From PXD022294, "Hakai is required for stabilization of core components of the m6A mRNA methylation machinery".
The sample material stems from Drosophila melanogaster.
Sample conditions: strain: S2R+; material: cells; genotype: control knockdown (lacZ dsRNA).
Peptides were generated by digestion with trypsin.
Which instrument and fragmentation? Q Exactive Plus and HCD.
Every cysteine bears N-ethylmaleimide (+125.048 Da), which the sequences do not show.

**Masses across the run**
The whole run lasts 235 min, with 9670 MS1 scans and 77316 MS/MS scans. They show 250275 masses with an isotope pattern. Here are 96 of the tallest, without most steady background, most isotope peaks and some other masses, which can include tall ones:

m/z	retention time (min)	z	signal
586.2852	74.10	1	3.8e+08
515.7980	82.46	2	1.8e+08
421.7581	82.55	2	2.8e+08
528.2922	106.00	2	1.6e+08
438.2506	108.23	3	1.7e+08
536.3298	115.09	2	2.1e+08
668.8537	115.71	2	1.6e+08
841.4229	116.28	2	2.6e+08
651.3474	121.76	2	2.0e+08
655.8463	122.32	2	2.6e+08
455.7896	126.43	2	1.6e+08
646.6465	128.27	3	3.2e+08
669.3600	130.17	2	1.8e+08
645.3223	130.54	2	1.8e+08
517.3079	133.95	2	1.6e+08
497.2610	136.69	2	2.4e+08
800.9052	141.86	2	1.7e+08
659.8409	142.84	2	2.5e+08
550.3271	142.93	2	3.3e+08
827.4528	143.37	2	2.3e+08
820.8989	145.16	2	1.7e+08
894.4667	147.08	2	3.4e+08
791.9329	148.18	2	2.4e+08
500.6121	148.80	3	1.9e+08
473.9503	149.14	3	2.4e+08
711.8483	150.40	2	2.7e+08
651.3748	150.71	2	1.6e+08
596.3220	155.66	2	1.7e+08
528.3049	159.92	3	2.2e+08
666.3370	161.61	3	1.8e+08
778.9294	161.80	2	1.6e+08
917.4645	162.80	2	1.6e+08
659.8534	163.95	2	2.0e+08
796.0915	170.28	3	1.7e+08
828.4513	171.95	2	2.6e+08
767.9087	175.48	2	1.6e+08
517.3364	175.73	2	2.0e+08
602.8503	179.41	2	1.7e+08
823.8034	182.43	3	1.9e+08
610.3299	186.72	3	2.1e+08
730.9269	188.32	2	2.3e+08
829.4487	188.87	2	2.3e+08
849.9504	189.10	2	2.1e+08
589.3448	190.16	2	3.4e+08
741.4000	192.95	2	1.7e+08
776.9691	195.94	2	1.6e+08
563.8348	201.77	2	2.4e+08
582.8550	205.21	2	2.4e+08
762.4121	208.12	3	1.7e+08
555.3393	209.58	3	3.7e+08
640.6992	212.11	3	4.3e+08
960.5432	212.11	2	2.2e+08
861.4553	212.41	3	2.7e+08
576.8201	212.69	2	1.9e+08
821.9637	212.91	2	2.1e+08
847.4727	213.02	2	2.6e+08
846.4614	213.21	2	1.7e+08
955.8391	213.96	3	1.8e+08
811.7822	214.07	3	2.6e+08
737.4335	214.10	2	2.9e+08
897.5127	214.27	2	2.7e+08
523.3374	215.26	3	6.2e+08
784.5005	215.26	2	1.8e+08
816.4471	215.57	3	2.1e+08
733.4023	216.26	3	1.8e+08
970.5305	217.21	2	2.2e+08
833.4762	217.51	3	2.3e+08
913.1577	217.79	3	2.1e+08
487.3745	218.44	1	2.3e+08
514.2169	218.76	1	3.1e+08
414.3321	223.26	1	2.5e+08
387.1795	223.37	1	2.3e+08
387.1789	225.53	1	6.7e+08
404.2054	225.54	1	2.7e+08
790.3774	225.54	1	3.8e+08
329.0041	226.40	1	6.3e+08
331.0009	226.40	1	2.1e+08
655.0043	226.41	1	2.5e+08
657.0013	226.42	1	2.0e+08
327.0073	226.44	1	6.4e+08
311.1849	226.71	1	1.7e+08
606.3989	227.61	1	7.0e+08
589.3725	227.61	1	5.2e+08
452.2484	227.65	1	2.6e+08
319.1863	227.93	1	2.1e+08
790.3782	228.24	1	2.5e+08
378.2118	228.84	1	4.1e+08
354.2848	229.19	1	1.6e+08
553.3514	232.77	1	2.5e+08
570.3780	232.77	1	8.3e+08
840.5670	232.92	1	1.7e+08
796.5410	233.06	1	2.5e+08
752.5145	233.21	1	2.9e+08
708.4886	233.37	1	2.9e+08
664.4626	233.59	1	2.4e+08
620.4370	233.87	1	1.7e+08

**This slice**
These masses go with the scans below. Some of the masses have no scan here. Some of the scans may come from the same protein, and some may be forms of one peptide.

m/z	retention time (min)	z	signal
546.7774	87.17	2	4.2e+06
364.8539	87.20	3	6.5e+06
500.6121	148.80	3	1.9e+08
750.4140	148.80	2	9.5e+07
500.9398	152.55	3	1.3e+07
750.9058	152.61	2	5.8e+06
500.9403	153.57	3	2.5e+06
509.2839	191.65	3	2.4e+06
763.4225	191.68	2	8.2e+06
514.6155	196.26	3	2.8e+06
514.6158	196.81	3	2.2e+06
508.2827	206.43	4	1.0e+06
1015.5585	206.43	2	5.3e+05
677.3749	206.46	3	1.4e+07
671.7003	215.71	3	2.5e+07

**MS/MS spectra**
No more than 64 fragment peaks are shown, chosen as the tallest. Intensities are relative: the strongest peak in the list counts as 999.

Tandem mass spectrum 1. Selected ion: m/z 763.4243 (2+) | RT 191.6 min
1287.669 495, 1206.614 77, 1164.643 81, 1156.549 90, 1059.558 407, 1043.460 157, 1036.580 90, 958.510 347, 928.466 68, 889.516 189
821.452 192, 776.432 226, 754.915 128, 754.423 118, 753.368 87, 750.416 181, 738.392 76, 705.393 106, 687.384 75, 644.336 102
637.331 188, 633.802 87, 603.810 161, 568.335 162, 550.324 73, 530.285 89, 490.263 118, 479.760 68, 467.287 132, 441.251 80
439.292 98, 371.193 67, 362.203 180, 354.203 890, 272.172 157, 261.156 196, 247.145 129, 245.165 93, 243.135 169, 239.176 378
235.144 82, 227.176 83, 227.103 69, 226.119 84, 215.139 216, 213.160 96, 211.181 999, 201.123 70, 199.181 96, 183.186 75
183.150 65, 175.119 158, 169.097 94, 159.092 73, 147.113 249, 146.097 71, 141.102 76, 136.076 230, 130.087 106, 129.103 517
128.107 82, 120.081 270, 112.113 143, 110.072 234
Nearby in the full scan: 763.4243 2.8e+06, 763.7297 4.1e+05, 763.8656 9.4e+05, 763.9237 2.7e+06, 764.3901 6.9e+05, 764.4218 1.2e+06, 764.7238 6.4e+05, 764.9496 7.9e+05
Top candidate: [+26.0157]-IVDITHALFQTNK
Confidence: 80%
From: FI07923p (Karybeta3, Q9VN44), if the peptide is right
Fragment ions:
Imm-H	110.072
a1	112.113
Imm-F	120.081
y1-H2O	129.103
y1-NH3	130.087
y1	147.113
a2	211.181
internal IT	215.139
b2	239.176
y2	261.156
b3	354.203
y3	362.203
a4	439.292
b4	467.287
y8²⁺	479.760
y4	490.263
y9²⁺	530.285
b5-H2O	550.324
b5	568.335
y5	637.331
y11²⁺	644.336
b6-H2O	687.384
b6	705.393
y6	750.416
prec-H2O²⁺	754.423
prec-NH3²⁺	754.915
b7	776.432
y7	821.452
b8	889.516
y8	958.510
b9	1036.580
y9	1059.558
b10	1164.643
y11	1287.669

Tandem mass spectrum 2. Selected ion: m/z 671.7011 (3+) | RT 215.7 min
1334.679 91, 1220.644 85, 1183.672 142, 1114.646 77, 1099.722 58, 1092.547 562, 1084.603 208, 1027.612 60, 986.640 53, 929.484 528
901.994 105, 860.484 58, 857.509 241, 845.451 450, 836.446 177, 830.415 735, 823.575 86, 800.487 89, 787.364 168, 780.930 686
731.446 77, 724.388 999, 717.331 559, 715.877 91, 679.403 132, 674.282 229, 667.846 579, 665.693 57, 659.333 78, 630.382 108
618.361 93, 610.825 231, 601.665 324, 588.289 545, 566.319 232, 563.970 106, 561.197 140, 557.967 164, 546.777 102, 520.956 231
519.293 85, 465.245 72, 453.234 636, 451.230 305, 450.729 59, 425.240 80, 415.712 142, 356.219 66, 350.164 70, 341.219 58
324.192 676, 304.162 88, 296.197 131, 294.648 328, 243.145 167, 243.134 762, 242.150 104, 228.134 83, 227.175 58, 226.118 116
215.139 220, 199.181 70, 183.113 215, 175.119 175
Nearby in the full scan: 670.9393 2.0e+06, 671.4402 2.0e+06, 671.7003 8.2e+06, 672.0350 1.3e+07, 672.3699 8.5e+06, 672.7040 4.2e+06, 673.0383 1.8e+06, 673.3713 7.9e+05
Top candidate: [-17.0265]-QVLEIINKYVLEHFER
Confidence: 99%
From: FI07923p (Karybeta3, Q9VN44)
Fragment ions:
y1	175.119
a2	183.113
internal II-CO	199.181
internal LE-CO	215.139
y3²⁺	226.118
internal II	227.175
internal IN	228.134
internal LE	243.134
internal NK	243.145
y4²⁺	294.648
a3	296.197
y2	304.162
b3	324.192
internal IIN	341.219
y5-H2O²⁺	350.164
internal LEI	356.219
y6²⁺	415.712
a4	425.240
y3	451.230
b4	453.234
y7²⁺	465.245
internal INKY	519.293
y8²⁺	546.777
y13³⁺	563.970
b5	566.319
y4	588.289
y14³⁺	601.665
y9²⁺	610.825
y10-NH3²⁺	659.333
prec-H2O³⁺	665.693
y10²⁺	667.846
b6	679.403
y11-NH3²⁺	715.877
y5	717.331
y11²⁺	724.388
y12²⁺	780.930
y6	830.415
y13-H2O²⁺	836.446
y13²⁺	845.451
y14²⁺	901.994
y7	929.484
b9	1084.603
y8	1092.547
b10	1183.672
y9	1220.644
y10	1334.679

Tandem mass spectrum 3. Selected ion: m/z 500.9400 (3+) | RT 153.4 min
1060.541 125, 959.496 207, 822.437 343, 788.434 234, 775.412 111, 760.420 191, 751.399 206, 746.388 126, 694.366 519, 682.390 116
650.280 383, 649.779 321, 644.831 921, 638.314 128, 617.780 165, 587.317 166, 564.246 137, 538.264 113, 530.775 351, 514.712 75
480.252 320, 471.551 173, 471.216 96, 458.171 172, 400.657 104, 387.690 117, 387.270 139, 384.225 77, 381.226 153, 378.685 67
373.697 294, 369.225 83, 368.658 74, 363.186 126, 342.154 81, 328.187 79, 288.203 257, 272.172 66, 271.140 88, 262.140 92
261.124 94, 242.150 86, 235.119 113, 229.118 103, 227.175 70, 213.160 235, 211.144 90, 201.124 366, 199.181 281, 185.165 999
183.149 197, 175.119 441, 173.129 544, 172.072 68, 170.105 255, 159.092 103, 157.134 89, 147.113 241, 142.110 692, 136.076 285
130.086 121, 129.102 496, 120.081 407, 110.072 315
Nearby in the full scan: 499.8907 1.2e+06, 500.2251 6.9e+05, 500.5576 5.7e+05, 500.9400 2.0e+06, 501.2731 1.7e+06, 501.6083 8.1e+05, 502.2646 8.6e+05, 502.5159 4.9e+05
Top candidate: IVDITHALFQTN[+0.9840]K
Confidence: 99%
From: FI07923p (Karybeta3, Q9VN44)
Fragment ions:
Imm-H	110.072
Imm-F	120.081
y1-H2O	129.102
y1-NH3	130.086
y1	147.113
a2	185.165
internal DI-CO	201.124
b2	213.160
internal DI	229.118
y2	262.140
b3	328.187
y3	363.186
y8²⁺	480.252
y9²⁺	530.775
y10²⁺	587.317
y5	638.314
y11²⁺	644.831
y12²⁺	694.366
y6	751.399
y7	822.437
y8	959.496
y9	1060.541

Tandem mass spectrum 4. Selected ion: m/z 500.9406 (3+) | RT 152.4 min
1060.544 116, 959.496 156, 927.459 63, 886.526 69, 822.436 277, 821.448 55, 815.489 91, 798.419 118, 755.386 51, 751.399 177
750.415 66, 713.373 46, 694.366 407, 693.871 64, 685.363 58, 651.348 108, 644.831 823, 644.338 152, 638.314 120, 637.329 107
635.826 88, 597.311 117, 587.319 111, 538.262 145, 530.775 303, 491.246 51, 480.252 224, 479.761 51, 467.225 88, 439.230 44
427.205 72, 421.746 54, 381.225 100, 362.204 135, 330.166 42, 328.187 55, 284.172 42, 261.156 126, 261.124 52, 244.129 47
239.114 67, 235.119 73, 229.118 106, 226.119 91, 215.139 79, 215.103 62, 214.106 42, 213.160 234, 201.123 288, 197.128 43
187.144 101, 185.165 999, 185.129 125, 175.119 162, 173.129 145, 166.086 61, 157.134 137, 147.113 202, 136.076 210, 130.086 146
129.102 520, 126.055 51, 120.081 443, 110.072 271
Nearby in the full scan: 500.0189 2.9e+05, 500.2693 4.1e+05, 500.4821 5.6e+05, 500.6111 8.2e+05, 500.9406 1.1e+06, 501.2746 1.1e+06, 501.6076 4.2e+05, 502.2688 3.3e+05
Same precursor as scan 3. A modification may sit on another residue here, which would move the fragments between the two sites. Shared peaks include scan 3's y7, y8, y8²⁺, y9, y9²⁺, y10²⁺, y11²⁺ and y12²⁺.
Top candidate: IVDITHALFQ[+0.9840]TNK
Confidence: 99%
From: FI07923p (Karybeta3, Q9VN44)
Fragment ions:
Imm-H	110.072
Imm-F	120.081
y1-H2O	129.102
y1-NH3	130.086
y1	147.113
internal AL-CO	157.134
internal AL	185.129
a2	185.165
internal IT-CO	187.144
internal IT-H2O	197.128
internal DI-CO	201.123
b2	213.160
internal VD	215.103
internal IT	215.139
internal DI	229.118
internal TH	239.114
y2-NH3	244.129
y2	261.156
b3	328.187
internal DIT	330.166
y3	362.204
internal DITH	467.225
y8²⁺	480.252
y4	491.246
y9²⁺	530.775
y10²⁺	587.319
y11-H2O²⁺	635.826
y5	638.314
y11²⁺	644.831
y12-H2O²⁺	685.363
y12²⁺	694.366
b7	750.415
y6	751.399
y7	822.436
y8	959.496
y9	1060.544

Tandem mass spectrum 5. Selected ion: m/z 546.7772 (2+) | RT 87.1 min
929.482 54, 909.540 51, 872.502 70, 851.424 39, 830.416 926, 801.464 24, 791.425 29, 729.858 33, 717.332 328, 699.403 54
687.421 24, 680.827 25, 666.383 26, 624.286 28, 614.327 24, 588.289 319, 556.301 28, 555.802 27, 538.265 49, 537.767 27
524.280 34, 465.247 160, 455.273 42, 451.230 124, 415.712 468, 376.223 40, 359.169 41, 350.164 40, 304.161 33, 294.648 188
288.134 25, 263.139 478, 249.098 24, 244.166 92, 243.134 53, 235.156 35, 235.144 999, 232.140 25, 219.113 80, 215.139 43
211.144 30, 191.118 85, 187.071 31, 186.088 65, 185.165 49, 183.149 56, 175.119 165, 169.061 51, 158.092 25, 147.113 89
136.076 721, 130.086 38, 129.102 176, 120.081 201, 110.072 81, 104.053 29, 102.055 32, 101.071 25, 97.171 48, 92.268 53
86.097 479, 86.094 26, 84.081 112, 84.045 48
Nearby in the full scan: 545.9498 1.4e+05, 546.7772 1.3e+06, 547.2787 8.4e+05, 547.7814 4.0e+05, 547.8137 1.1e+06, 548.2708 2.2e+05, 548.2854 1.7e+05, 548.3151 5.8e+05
Compared with scan 2, this peptide measures about 920.54 Da lighter. Shared peaks include scan 2's y3, y4, y4²⁺, y5, y6, y6²⁺, y7 and y7²⁺.
Top candidate: YVLEHFER
Confidence: 99%
From: FI07923p (Karybeta3, Q9VN44)
Fragment ions:
Imm-E-H2O	84.045
Imm-L/I	86.097
Imm-E	102.055
Imm-H	110.072
Imm-F	120.081
Imm-Y	136.076
y1-NH3	158.092
y1	175.119
internal LE-CO	215.139
a2	235.144
internal LE	243.134
b2	263.139
y4²⁺	294.648
y2	304.161
y5-H2O²⁺	350.164
y5²⁺	359.169
b3	376.223
y6²⁺	415.712
y3	451.230
y7²⁺	465.247
prec-H2O²⁺	537.767
prec-NH3²⁺	538.265
y4	588.289
y5	717.332
y6	830.416
y7	929.482

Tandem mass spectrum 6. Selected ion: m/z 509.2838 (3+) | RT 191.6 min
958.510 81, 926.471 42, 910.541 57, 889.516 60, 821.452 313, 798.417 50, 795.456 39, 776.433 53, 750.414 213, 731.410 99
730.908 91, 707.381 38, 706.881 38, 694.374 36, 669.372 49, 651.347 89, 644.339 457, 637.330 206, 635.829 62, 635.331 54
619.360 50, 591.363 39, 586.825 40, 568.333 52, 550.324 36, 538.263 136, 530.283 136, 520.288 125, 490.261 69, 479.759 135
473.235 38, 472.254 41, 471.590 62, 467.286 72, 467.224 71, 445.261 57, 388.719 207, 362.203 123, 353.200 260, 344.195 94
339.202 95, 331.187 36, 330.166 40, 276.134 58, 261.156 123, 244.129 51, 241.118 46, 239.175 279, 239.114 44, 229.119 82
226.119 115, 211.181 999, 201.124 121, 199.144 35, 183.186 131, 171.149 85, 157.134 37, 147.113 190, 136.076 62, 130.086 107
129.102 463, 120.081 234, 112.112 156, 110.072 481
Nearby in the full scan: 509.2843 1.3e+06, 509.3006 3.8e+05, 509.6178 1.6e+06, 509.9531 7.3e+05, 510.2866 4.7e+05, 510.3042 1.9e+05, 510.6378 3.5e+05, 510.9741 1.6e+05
Compared with scan 4, the neutral mass is about 25.03 Da heavier. Shared peaks include scan 4's y1, y2 and y3.
Top candidate: [+26.0157]-IVDITHALFQTNK
Confidence: 55%
From: FI07923p (Karybeta3, Q9VN44), if the peptide is right
Fragment ions:
Imm-H	110.072
a1	112.112
Imm-F	120.081
y1-H2O	129.102
y1-NH3	130.086
y1	147.113
internal DI-CO	201.124
a2	211.181
internal DI	229.119
internal TH	239.114
b2	239.175
y2-NH3	244.129
y2	261.156
internal FQ	276.134
internal DIT	330.166
y3-H2O	344.195
b6²⁺	353.200
y3	362.203
b7²⁺	388.719
b8²⁺	445.261
internal DITH	467.224
b4	467.286
y4-H2O	472.254
y4-NH3	473.235
y8²⁺	479.759
y4	490.261
y9²⁺	530.283
b5-H2O	550.324
b5	568.333
y10²⁺	586.825
y11-H2O²⁺	635.331
y11-NH3²⁺	635.829
y5	637.330
y11²⁺	644.339
y6	750.414
b7	776.433
y7	821.452
b8	889.516
y8	958.510

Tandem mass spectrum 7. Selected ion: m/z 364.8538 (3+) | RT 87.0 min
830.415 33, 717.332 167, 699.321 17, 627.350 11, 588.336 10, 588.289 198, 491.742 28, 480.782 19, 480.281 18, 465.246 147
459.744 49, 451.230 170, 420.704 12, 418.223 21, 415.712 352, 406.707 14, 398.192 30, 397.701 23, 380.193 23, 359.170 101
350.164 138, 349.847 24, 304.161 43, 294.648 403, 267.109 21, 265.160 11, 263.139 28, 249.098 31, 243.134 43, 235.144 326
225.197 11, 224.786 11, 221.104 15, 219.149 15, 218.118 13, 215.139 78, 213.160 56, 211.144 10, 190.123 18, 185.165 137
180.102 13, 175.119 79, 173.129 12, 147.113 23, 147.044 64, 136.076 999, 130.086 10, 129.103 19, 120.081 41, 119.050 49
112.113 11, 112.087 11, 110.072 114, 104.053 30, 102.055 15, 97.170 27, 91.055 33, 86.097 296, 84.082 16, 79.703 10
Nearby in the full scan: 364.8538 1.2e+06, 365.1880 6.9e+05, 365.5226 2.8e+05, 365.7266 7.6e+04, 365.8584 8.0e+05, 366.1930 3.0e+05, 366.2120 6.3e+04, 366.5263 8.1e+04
Same neutral mass as scan 5, in a different charge state and at about the same time. The peaks in common include that scan's y3, y4, y4²⁺, y5, y5²⁺, y6, y6²⁺ and y7²⁺.
Top candidate: YVLEHFER
Confidence: 99%
From: FI07923p (Karybeta3, Q9VN44)
Fragment ions:
Imm-L/I	86.097
Imm-E	102.055
Imm-H	110.072
Imm-R-NH3	112.087
Imm-F	120.081
Imm-Y	136.076
y1	175.119
internal VL-CO	185.165
internal VL	213.160
internal LE-CO	215.139
a2	235.144
internal LE	243.134
internal EH-H2O	249.098
b2	263.139
internal EH	267.109
y4²⁺	294.648
y2	304.161
y5-H2O²⁺	350.164
y5²⁺	359.170
internal LEH	380.193
y6-H2O²⁺	406.707
y6²⁺	415.712
y3	451.230
y7²⁺	465.246
y4	588.289
y5-H2O	699.321
y5	717.332
y6	830.415

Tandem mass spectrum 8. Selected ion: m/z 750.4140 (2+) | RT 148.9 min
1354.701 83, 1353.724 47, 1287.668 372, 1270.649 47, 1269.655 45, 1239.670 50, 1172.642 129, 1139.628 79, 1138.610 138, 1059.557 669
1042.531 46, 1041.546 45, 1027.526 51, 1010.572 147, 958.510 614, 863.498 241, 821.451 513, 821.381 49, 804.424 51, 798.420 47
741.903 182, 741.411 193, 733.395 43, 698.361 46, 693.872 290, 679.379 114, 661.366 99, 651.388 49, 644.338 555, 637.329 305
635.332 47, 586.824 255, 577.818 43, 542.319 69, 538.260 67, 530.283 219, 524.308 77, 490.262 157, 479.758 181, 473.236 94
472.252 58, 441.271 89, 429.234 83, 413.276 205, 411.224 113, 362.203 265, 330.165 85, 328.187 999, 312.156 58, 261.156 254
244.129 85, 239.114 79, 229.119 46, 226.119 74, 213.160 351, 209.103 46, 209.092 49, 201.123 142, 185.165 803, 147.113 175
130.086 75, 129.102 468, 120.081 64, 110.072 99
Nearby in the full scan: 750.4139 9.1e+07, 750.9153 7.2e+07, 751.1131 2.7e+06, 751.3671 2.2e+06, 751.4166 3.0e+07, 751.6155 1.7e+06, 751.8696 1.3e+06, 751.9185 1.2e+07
Compared with scan 3, the neutral mass is about 0.98 Da lighter. The peaks in common include that scan's b2, b3 and y1. Moved by the same mass: scan 3's y2 to 261.156, y3 to 362.203, y5 to 637.329, y7 to 821.451, y8 to 958.510.
Top candidate: IVDITHALFQTNK
Confidence: 99%
From: FI07923p (Karybeta3, Q9VN44)
Fragment ions:
Imm-H	110.072
Imm-F	120.081
y1-H2O	129.102
y1-NH3	130.086
y1	147.113
a2	185.165
internal DI-CO	201.123
internal HA	209.103
b2	213.160
internal DI	229.119
internal TH	239.114
y2-NH3	244.129
y2	261.156
internal DIT-H2O	312.156
b3	328.187
internal DIT	330.165
y3	362.203
a4	413.276
internal VDIT	429.234
b4	441.271
y4-H2O	472.252
y4-NH3	473.236
y8²⁺	479.758
y4	490.262
b5-H2O	524.308
y9²⁺	530.283
b5	542.319
y10-H2O²⁺	577.818
y10²⁺	586.824
y11-H2O²⁺	635.332
y5	637.329
y11²⁺	644.338
b6-H2O	661.366
b6	679.379
y12²⁺	693.872
prec-H2O²⁺	741.411
prec-NH3²⁺	741.903
y7-NH3	804.424
y7	821.451
b8	863.498
y8	958.510
b9	1010.572
y9-H2O	1041.546
y9-NH3	1042.531
y9	1059.557
y10	1172.642
b11	1239.670
y11-H2O	1269.655
y11-NH3	1270.649
y11	1287.668
b12	1353.724

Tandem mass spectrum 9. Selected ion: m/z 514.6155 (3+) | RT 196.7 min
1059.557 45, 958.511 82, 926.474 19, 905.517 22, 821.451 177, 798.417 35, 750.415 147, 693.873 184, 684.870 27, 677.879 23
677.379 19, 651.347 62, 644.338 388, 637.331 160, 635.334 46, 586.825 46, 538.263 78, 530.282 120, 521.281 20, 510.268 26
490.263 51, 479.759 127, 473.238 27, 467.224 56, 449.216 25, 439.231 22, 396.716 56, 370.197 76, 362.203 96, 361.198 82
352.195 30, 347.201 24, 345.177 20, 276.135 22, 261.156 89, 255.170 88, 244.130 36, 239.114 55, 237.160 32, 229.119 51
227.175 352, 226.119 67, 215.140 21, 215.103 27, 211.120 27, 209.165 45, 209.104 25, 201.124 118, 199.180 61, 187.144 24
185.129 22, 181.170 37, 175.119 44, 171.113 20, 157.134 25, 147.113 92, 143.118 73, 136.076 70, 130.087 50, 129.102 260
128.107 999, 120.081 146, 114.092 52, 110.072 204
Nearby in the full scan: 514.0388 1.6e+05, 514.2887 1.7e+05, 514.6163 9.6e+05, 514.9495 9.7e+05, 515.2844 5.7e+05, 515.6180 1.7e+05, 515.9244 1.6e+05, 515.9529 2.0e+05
Relative to scan 8, the neutral mass is about 42.01 Da heavier. The peaks in common include that scan's y7, y8, y8²⁺, y9, y9²⁺, y10²⁺, y11²⁺ and y12²⁺. Moved by the same mass: that scan's b2 to 255.170, b3 to 370.197, b8 to 905.517.
Top candidate: [+42.0106]-IVDITHALFQTNK
Confidence: 80%
From: FI07923p (Karybeta3, Q9VN44), if the peptide is right
Fragment ions:
Imm-H	110.072
Imm-F	120.081
a1	128.107
y1-H2O	129.102
y1-NH3	130.087
y1	147.113
internal AL-CO	157.134
internal AL	185.129
internal IT-CO	187.144
internal DI-CO	201.124
internal HA	209.104
internal TH-CO	211.120
internal VD	215.103
internal IT	215.140
a2	227.175
internal DI	229.119
b2-H2O	237.160
internal TH	239.114
y2-NH3	244.130
b2	255.170
y2	261.156
internal FQ	276.135
y3-NH3	345.177
b6-H2O²⁺	352.195
b6²⁺	361.198
y3	362.203
b3	370.197
b7²⁺	396.716
internal DITH	467.224
y4-NH3	473.238
y8²⁺	479.759
y4	490.263
y9-H2O²⁺	521.281
y9²⁺	530.282
y10²⁺	586.825
y11-H2O²⁺	635.334
y5	637.331
y11²⁺	644.338
y12-H2O²⁺	684.870
y12²⁺	693.873
y6	750.415
y7	821.451
b8	905.517
y8	958.511
y9	1059.557

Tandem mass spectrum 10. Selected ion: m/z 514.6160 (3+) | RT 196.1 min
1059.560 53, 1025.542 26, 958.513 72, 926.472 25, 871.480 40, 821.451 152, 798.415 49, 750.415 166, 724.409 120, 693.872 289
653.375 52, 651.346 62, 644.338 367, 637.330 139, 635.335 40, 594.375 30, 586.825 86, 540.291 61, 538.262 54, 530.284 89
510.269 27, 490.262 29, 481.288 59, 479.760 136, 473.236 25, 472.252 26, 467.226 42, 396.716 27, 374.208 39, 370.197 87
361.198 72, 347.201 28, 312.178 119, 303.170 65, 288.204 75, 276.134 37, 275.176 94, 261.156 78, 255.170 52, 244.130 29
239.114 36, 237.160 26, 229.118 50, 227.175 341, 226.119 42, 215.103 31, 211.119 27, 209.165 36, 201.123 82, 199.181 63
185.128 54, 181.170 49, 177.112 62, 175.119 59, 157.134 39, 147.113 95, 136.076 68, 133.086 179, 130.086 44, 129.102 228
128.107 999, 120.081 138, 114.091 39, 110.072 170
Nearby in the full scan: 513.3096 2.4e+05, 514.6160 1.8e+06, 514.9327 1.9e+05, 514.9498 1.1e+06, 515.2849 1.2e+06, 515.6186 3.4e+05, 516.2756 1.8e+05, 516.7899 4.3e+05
Relative to scan 8, the neutral mass is about 42.01 Da heavier. The peaks in common include scan 8's y7, y8, y8²⁺, y9, y9²⁺, y10²⁺, y11²⁺ and y12²⁺. Moved by the same mass: that scan's b2 to 255.170, b3 to 370.197.
Top candidate: [+42.0106]-IVDITHALFQTNK
Confidence: 80%
From: FI07923p (Karybeta3, Q9VN44), if the peptide is right
Fragment ions:
Imm-H	110.072
Imm-F	120.081
a1	128.107
y1-H2O	129.102
y1-NH3	130.086
y1	147.113
internal AL-CO	157.134
internal AL	185.128
internal DI-CO	201.123
internal TH-CO	211.119
internal VD	215.103
a2	227.175
internal DI	229.118
b2-H2O	237.160
internal TH	239.114
y2-NH3	244.130
b2	255.170
y2	261.156
internal FQ	276.134
b6²⁺	361.198
b3	370.197
b7²⁺	396.716
internal DITH	467.226
y4-H2O	472.252
y4-NH3	473.236
y8²⁺	479.760
y4	490.262
y9²⁺	530.284
y10²⁺	586.825
y11-H2O²⁺	635.335
y5	637.330
y11²⁺	644.338
y12²⁺	693.872
y6	750.415
y7	821.451
y8	958.513
y9	1059.560

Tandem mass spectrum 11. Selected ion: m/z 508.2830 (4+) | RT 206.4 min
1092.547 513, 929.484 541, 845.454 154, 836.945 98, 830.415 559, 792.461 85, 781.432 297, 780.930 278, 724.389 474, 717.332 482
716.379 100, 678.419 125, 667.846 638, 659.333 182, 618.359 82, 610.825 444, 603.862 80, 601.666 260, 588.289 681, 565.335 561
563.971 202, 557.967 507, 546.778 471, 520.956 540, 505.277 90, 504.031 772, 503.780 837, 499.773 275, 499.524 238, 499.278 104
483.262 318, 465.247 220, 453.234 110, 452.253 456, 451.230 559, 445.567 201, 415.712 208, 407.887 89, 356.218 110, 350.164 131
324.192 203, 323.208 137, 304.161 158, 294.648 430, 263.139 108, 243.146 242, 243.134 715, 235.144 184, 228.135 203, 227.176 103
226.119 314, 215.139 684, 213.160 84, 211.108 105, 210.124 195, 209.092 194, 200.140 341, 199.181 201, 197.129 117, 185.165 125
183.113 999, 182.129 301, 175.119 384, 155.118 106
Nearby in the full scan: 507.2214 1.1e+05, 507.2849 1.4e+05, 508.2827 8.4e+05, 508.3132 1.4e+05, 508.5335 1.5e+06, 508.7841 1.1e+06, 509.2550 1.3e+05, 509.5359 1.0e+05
Against scan 2, the neutral mass is about 17.02 Da heavier. Recurring here: that scan's y8²⁺, y9²⁺, y10²⁺, y11²⁺, y12²⁺, y13²⁺, y13³⁺ and y14³⁺.
Top candidate: QVLEIINKYVLEHFER
Confidence: 99%
From: FI07923p (Karybeta3, Q9VN44)
Fragment ions:
y1	175.119
internal VL-CO	185.165
internal II-CO	199.181
a2	200.140
b2-H2O	210.124
b2-NH3	211.108
internal VL	213.160
internal LE-CO	215.139
y3²⁺	226.119
internal II	227.176
b2	228.135
internal YV-CO	235.144
internal LE	243.134
internal NK	243.146
internal YV	263.139
y4²⁺	294.648
y2	304.161
b3-H2O	323.208
b3-NH3	324.192
y5-H2O²⁺	350.164
internal LEI	356.218
y6²⁺	415.712
y10³⁺	445.567
y3	451.230
b4-H2O	452.253
b4-NH3	453.234
y7²⁺	465.247
y11³⁺	483.262
prec-H2O⁴⁺	503.780
prec-NH3⁴⁺	504.031
internal NKYV	505.277
y12³⁺	520.956
y8²⁺	546.778
y13³⁺	563.971
b5-H2O	565.335
y4	588.289
y14³⁺	601.666
y9²⁺	610.825
y10-NH3²⁺	659.333
y10²⁺	667.846
b6-H2O	678.419
y5	717.332
y11²⁺	724.389
y12²⁺	780.930
y12²⁺ 13C	781.432
b7-H2O	792.461
y6	830.415
y13-NH3²⁺	836.945
y13²⁺	845.454
y7	929.484
y8	1092.547

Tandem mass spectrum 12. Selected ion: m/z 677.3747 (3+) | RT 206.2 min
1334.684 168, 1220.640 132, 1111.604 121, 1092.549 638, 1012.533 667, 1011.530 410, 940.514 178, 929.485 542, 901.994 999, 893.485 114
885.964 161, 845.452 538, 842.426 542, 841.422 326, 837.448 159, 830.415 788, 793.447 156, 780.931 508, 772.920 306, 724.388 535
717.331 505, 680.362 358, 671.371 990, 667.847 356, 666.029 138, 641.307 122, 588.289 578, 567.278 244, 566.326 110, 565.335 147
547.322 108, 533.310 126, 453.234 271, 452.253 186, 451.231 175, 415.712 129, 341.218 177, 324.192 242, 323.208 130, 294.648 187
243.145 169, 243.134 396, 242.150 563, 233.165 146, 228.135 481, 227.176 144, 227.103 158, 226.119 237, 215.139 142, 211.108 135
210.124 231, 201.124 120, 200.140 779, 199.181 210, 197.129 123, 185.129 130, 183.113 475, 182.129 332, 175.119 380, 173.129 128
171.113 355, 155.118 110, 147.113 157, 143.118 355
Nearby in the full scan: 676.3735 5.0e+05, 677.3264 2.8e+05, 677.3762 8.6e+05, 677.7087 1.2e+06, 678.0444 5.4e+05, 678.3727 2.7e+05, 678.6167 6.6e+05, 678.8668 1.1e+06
The same neutral mass as scan 11, at another charge and at about the same time. The peaks in common include that scan's y6, y6²⁺, y7, y8, y10²⁺, y11²⁺, y12²⁺ and y13²⁺.
Top candidate: QVLEIINKYVLEHFER
Confidence: 99%
From: FI07923p (Karybeta3, Q9VN44)
Fragment ions:
y1	175.119
internal II-CO	199.181
a2	200.140
b2-H2O	210.124
b2-NH3	211.108
internal LE-CO	215.139
y3²⁺	226.119
internal II	227.176
b2	228.135
internal LE	243.134
internal NK	243.145
y4²⁺	294.648
b3-H2O	323.208
b3-NH3	324.192
b3	341.218
y6²⁺	415.712
y3	451.231
b4-H2O	452.253
b4-NH3	453.234
b5-H2O	565.335
y4	588.289
y10²⁺	667.847
prec-H2O³⁺	671.371
y5	717.331
y11²⁺	724.388
y12²⁺	780.931
b7-NH3	793.447
y6	830.415
y13²⁺	845.452
y14-NH3²⁺	893.485
y14²⁺	901.994
y7	929.485
y8	1092.549
y9	1220.640
y10	1334.684

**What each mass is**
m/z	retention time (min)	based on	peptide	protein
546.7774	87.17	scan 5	YVLEHFER	Karybeta3
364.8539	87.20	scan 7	YVLEHFER	Karybeta3
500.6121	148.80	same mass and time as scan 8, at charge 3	IVDITHALFQTNK	Karybeta3
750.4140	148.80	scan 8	IVDITHALFQTNK	Karybeta3
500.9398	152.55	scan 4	IVDITHALFQ[+0.9840]TNK	Karybeta3
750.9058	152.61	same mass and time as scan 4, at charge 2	IVDITHALFQ[+0.9840]TNK	Karybeta3
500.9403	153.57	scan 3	IVDITHALFQTN[+0.9840]K	Karybeta3
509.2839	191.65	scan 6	[+26.0157]-IVDITHALFQTNK (uncertain)	Karybeta3, if the peptide is right
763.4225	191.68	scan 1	[+26.0157]-IVDITHALFQTNK (uncertain)	Karybeta3, if the peptide is right
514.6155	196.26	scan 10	[+42.0106]-IVDITHALFQTNK (uncertain)	Karybeta3, if the peptide is right
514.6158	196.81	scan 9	[+42.0106]-IVDITHALFQTNK (uncertain)	Karybeta3, if the peptide is right
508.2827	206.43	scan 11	QVLEIINKYVLEHFER	Karybeta3
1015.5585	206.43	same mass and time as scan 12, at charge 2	QVLEIINKYVLEHFER	Karybeta3
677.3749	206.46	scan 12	QVLEIINKYVLEHFER	Karybeta3
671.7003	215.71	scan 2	[-17.0265]-QVLEIINKYVLEHFER	Karybeta3

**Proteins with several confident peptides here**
- Scans 2, 3, 4, 5, 7, 8, 11 and 12: 3 peptides of FI07923p (Karybeta3, Q9VN44). These scans cover residues 793-808 and 843-855 of its 1105 residues. Scans 1, 6, 9 and 10 may belong here too.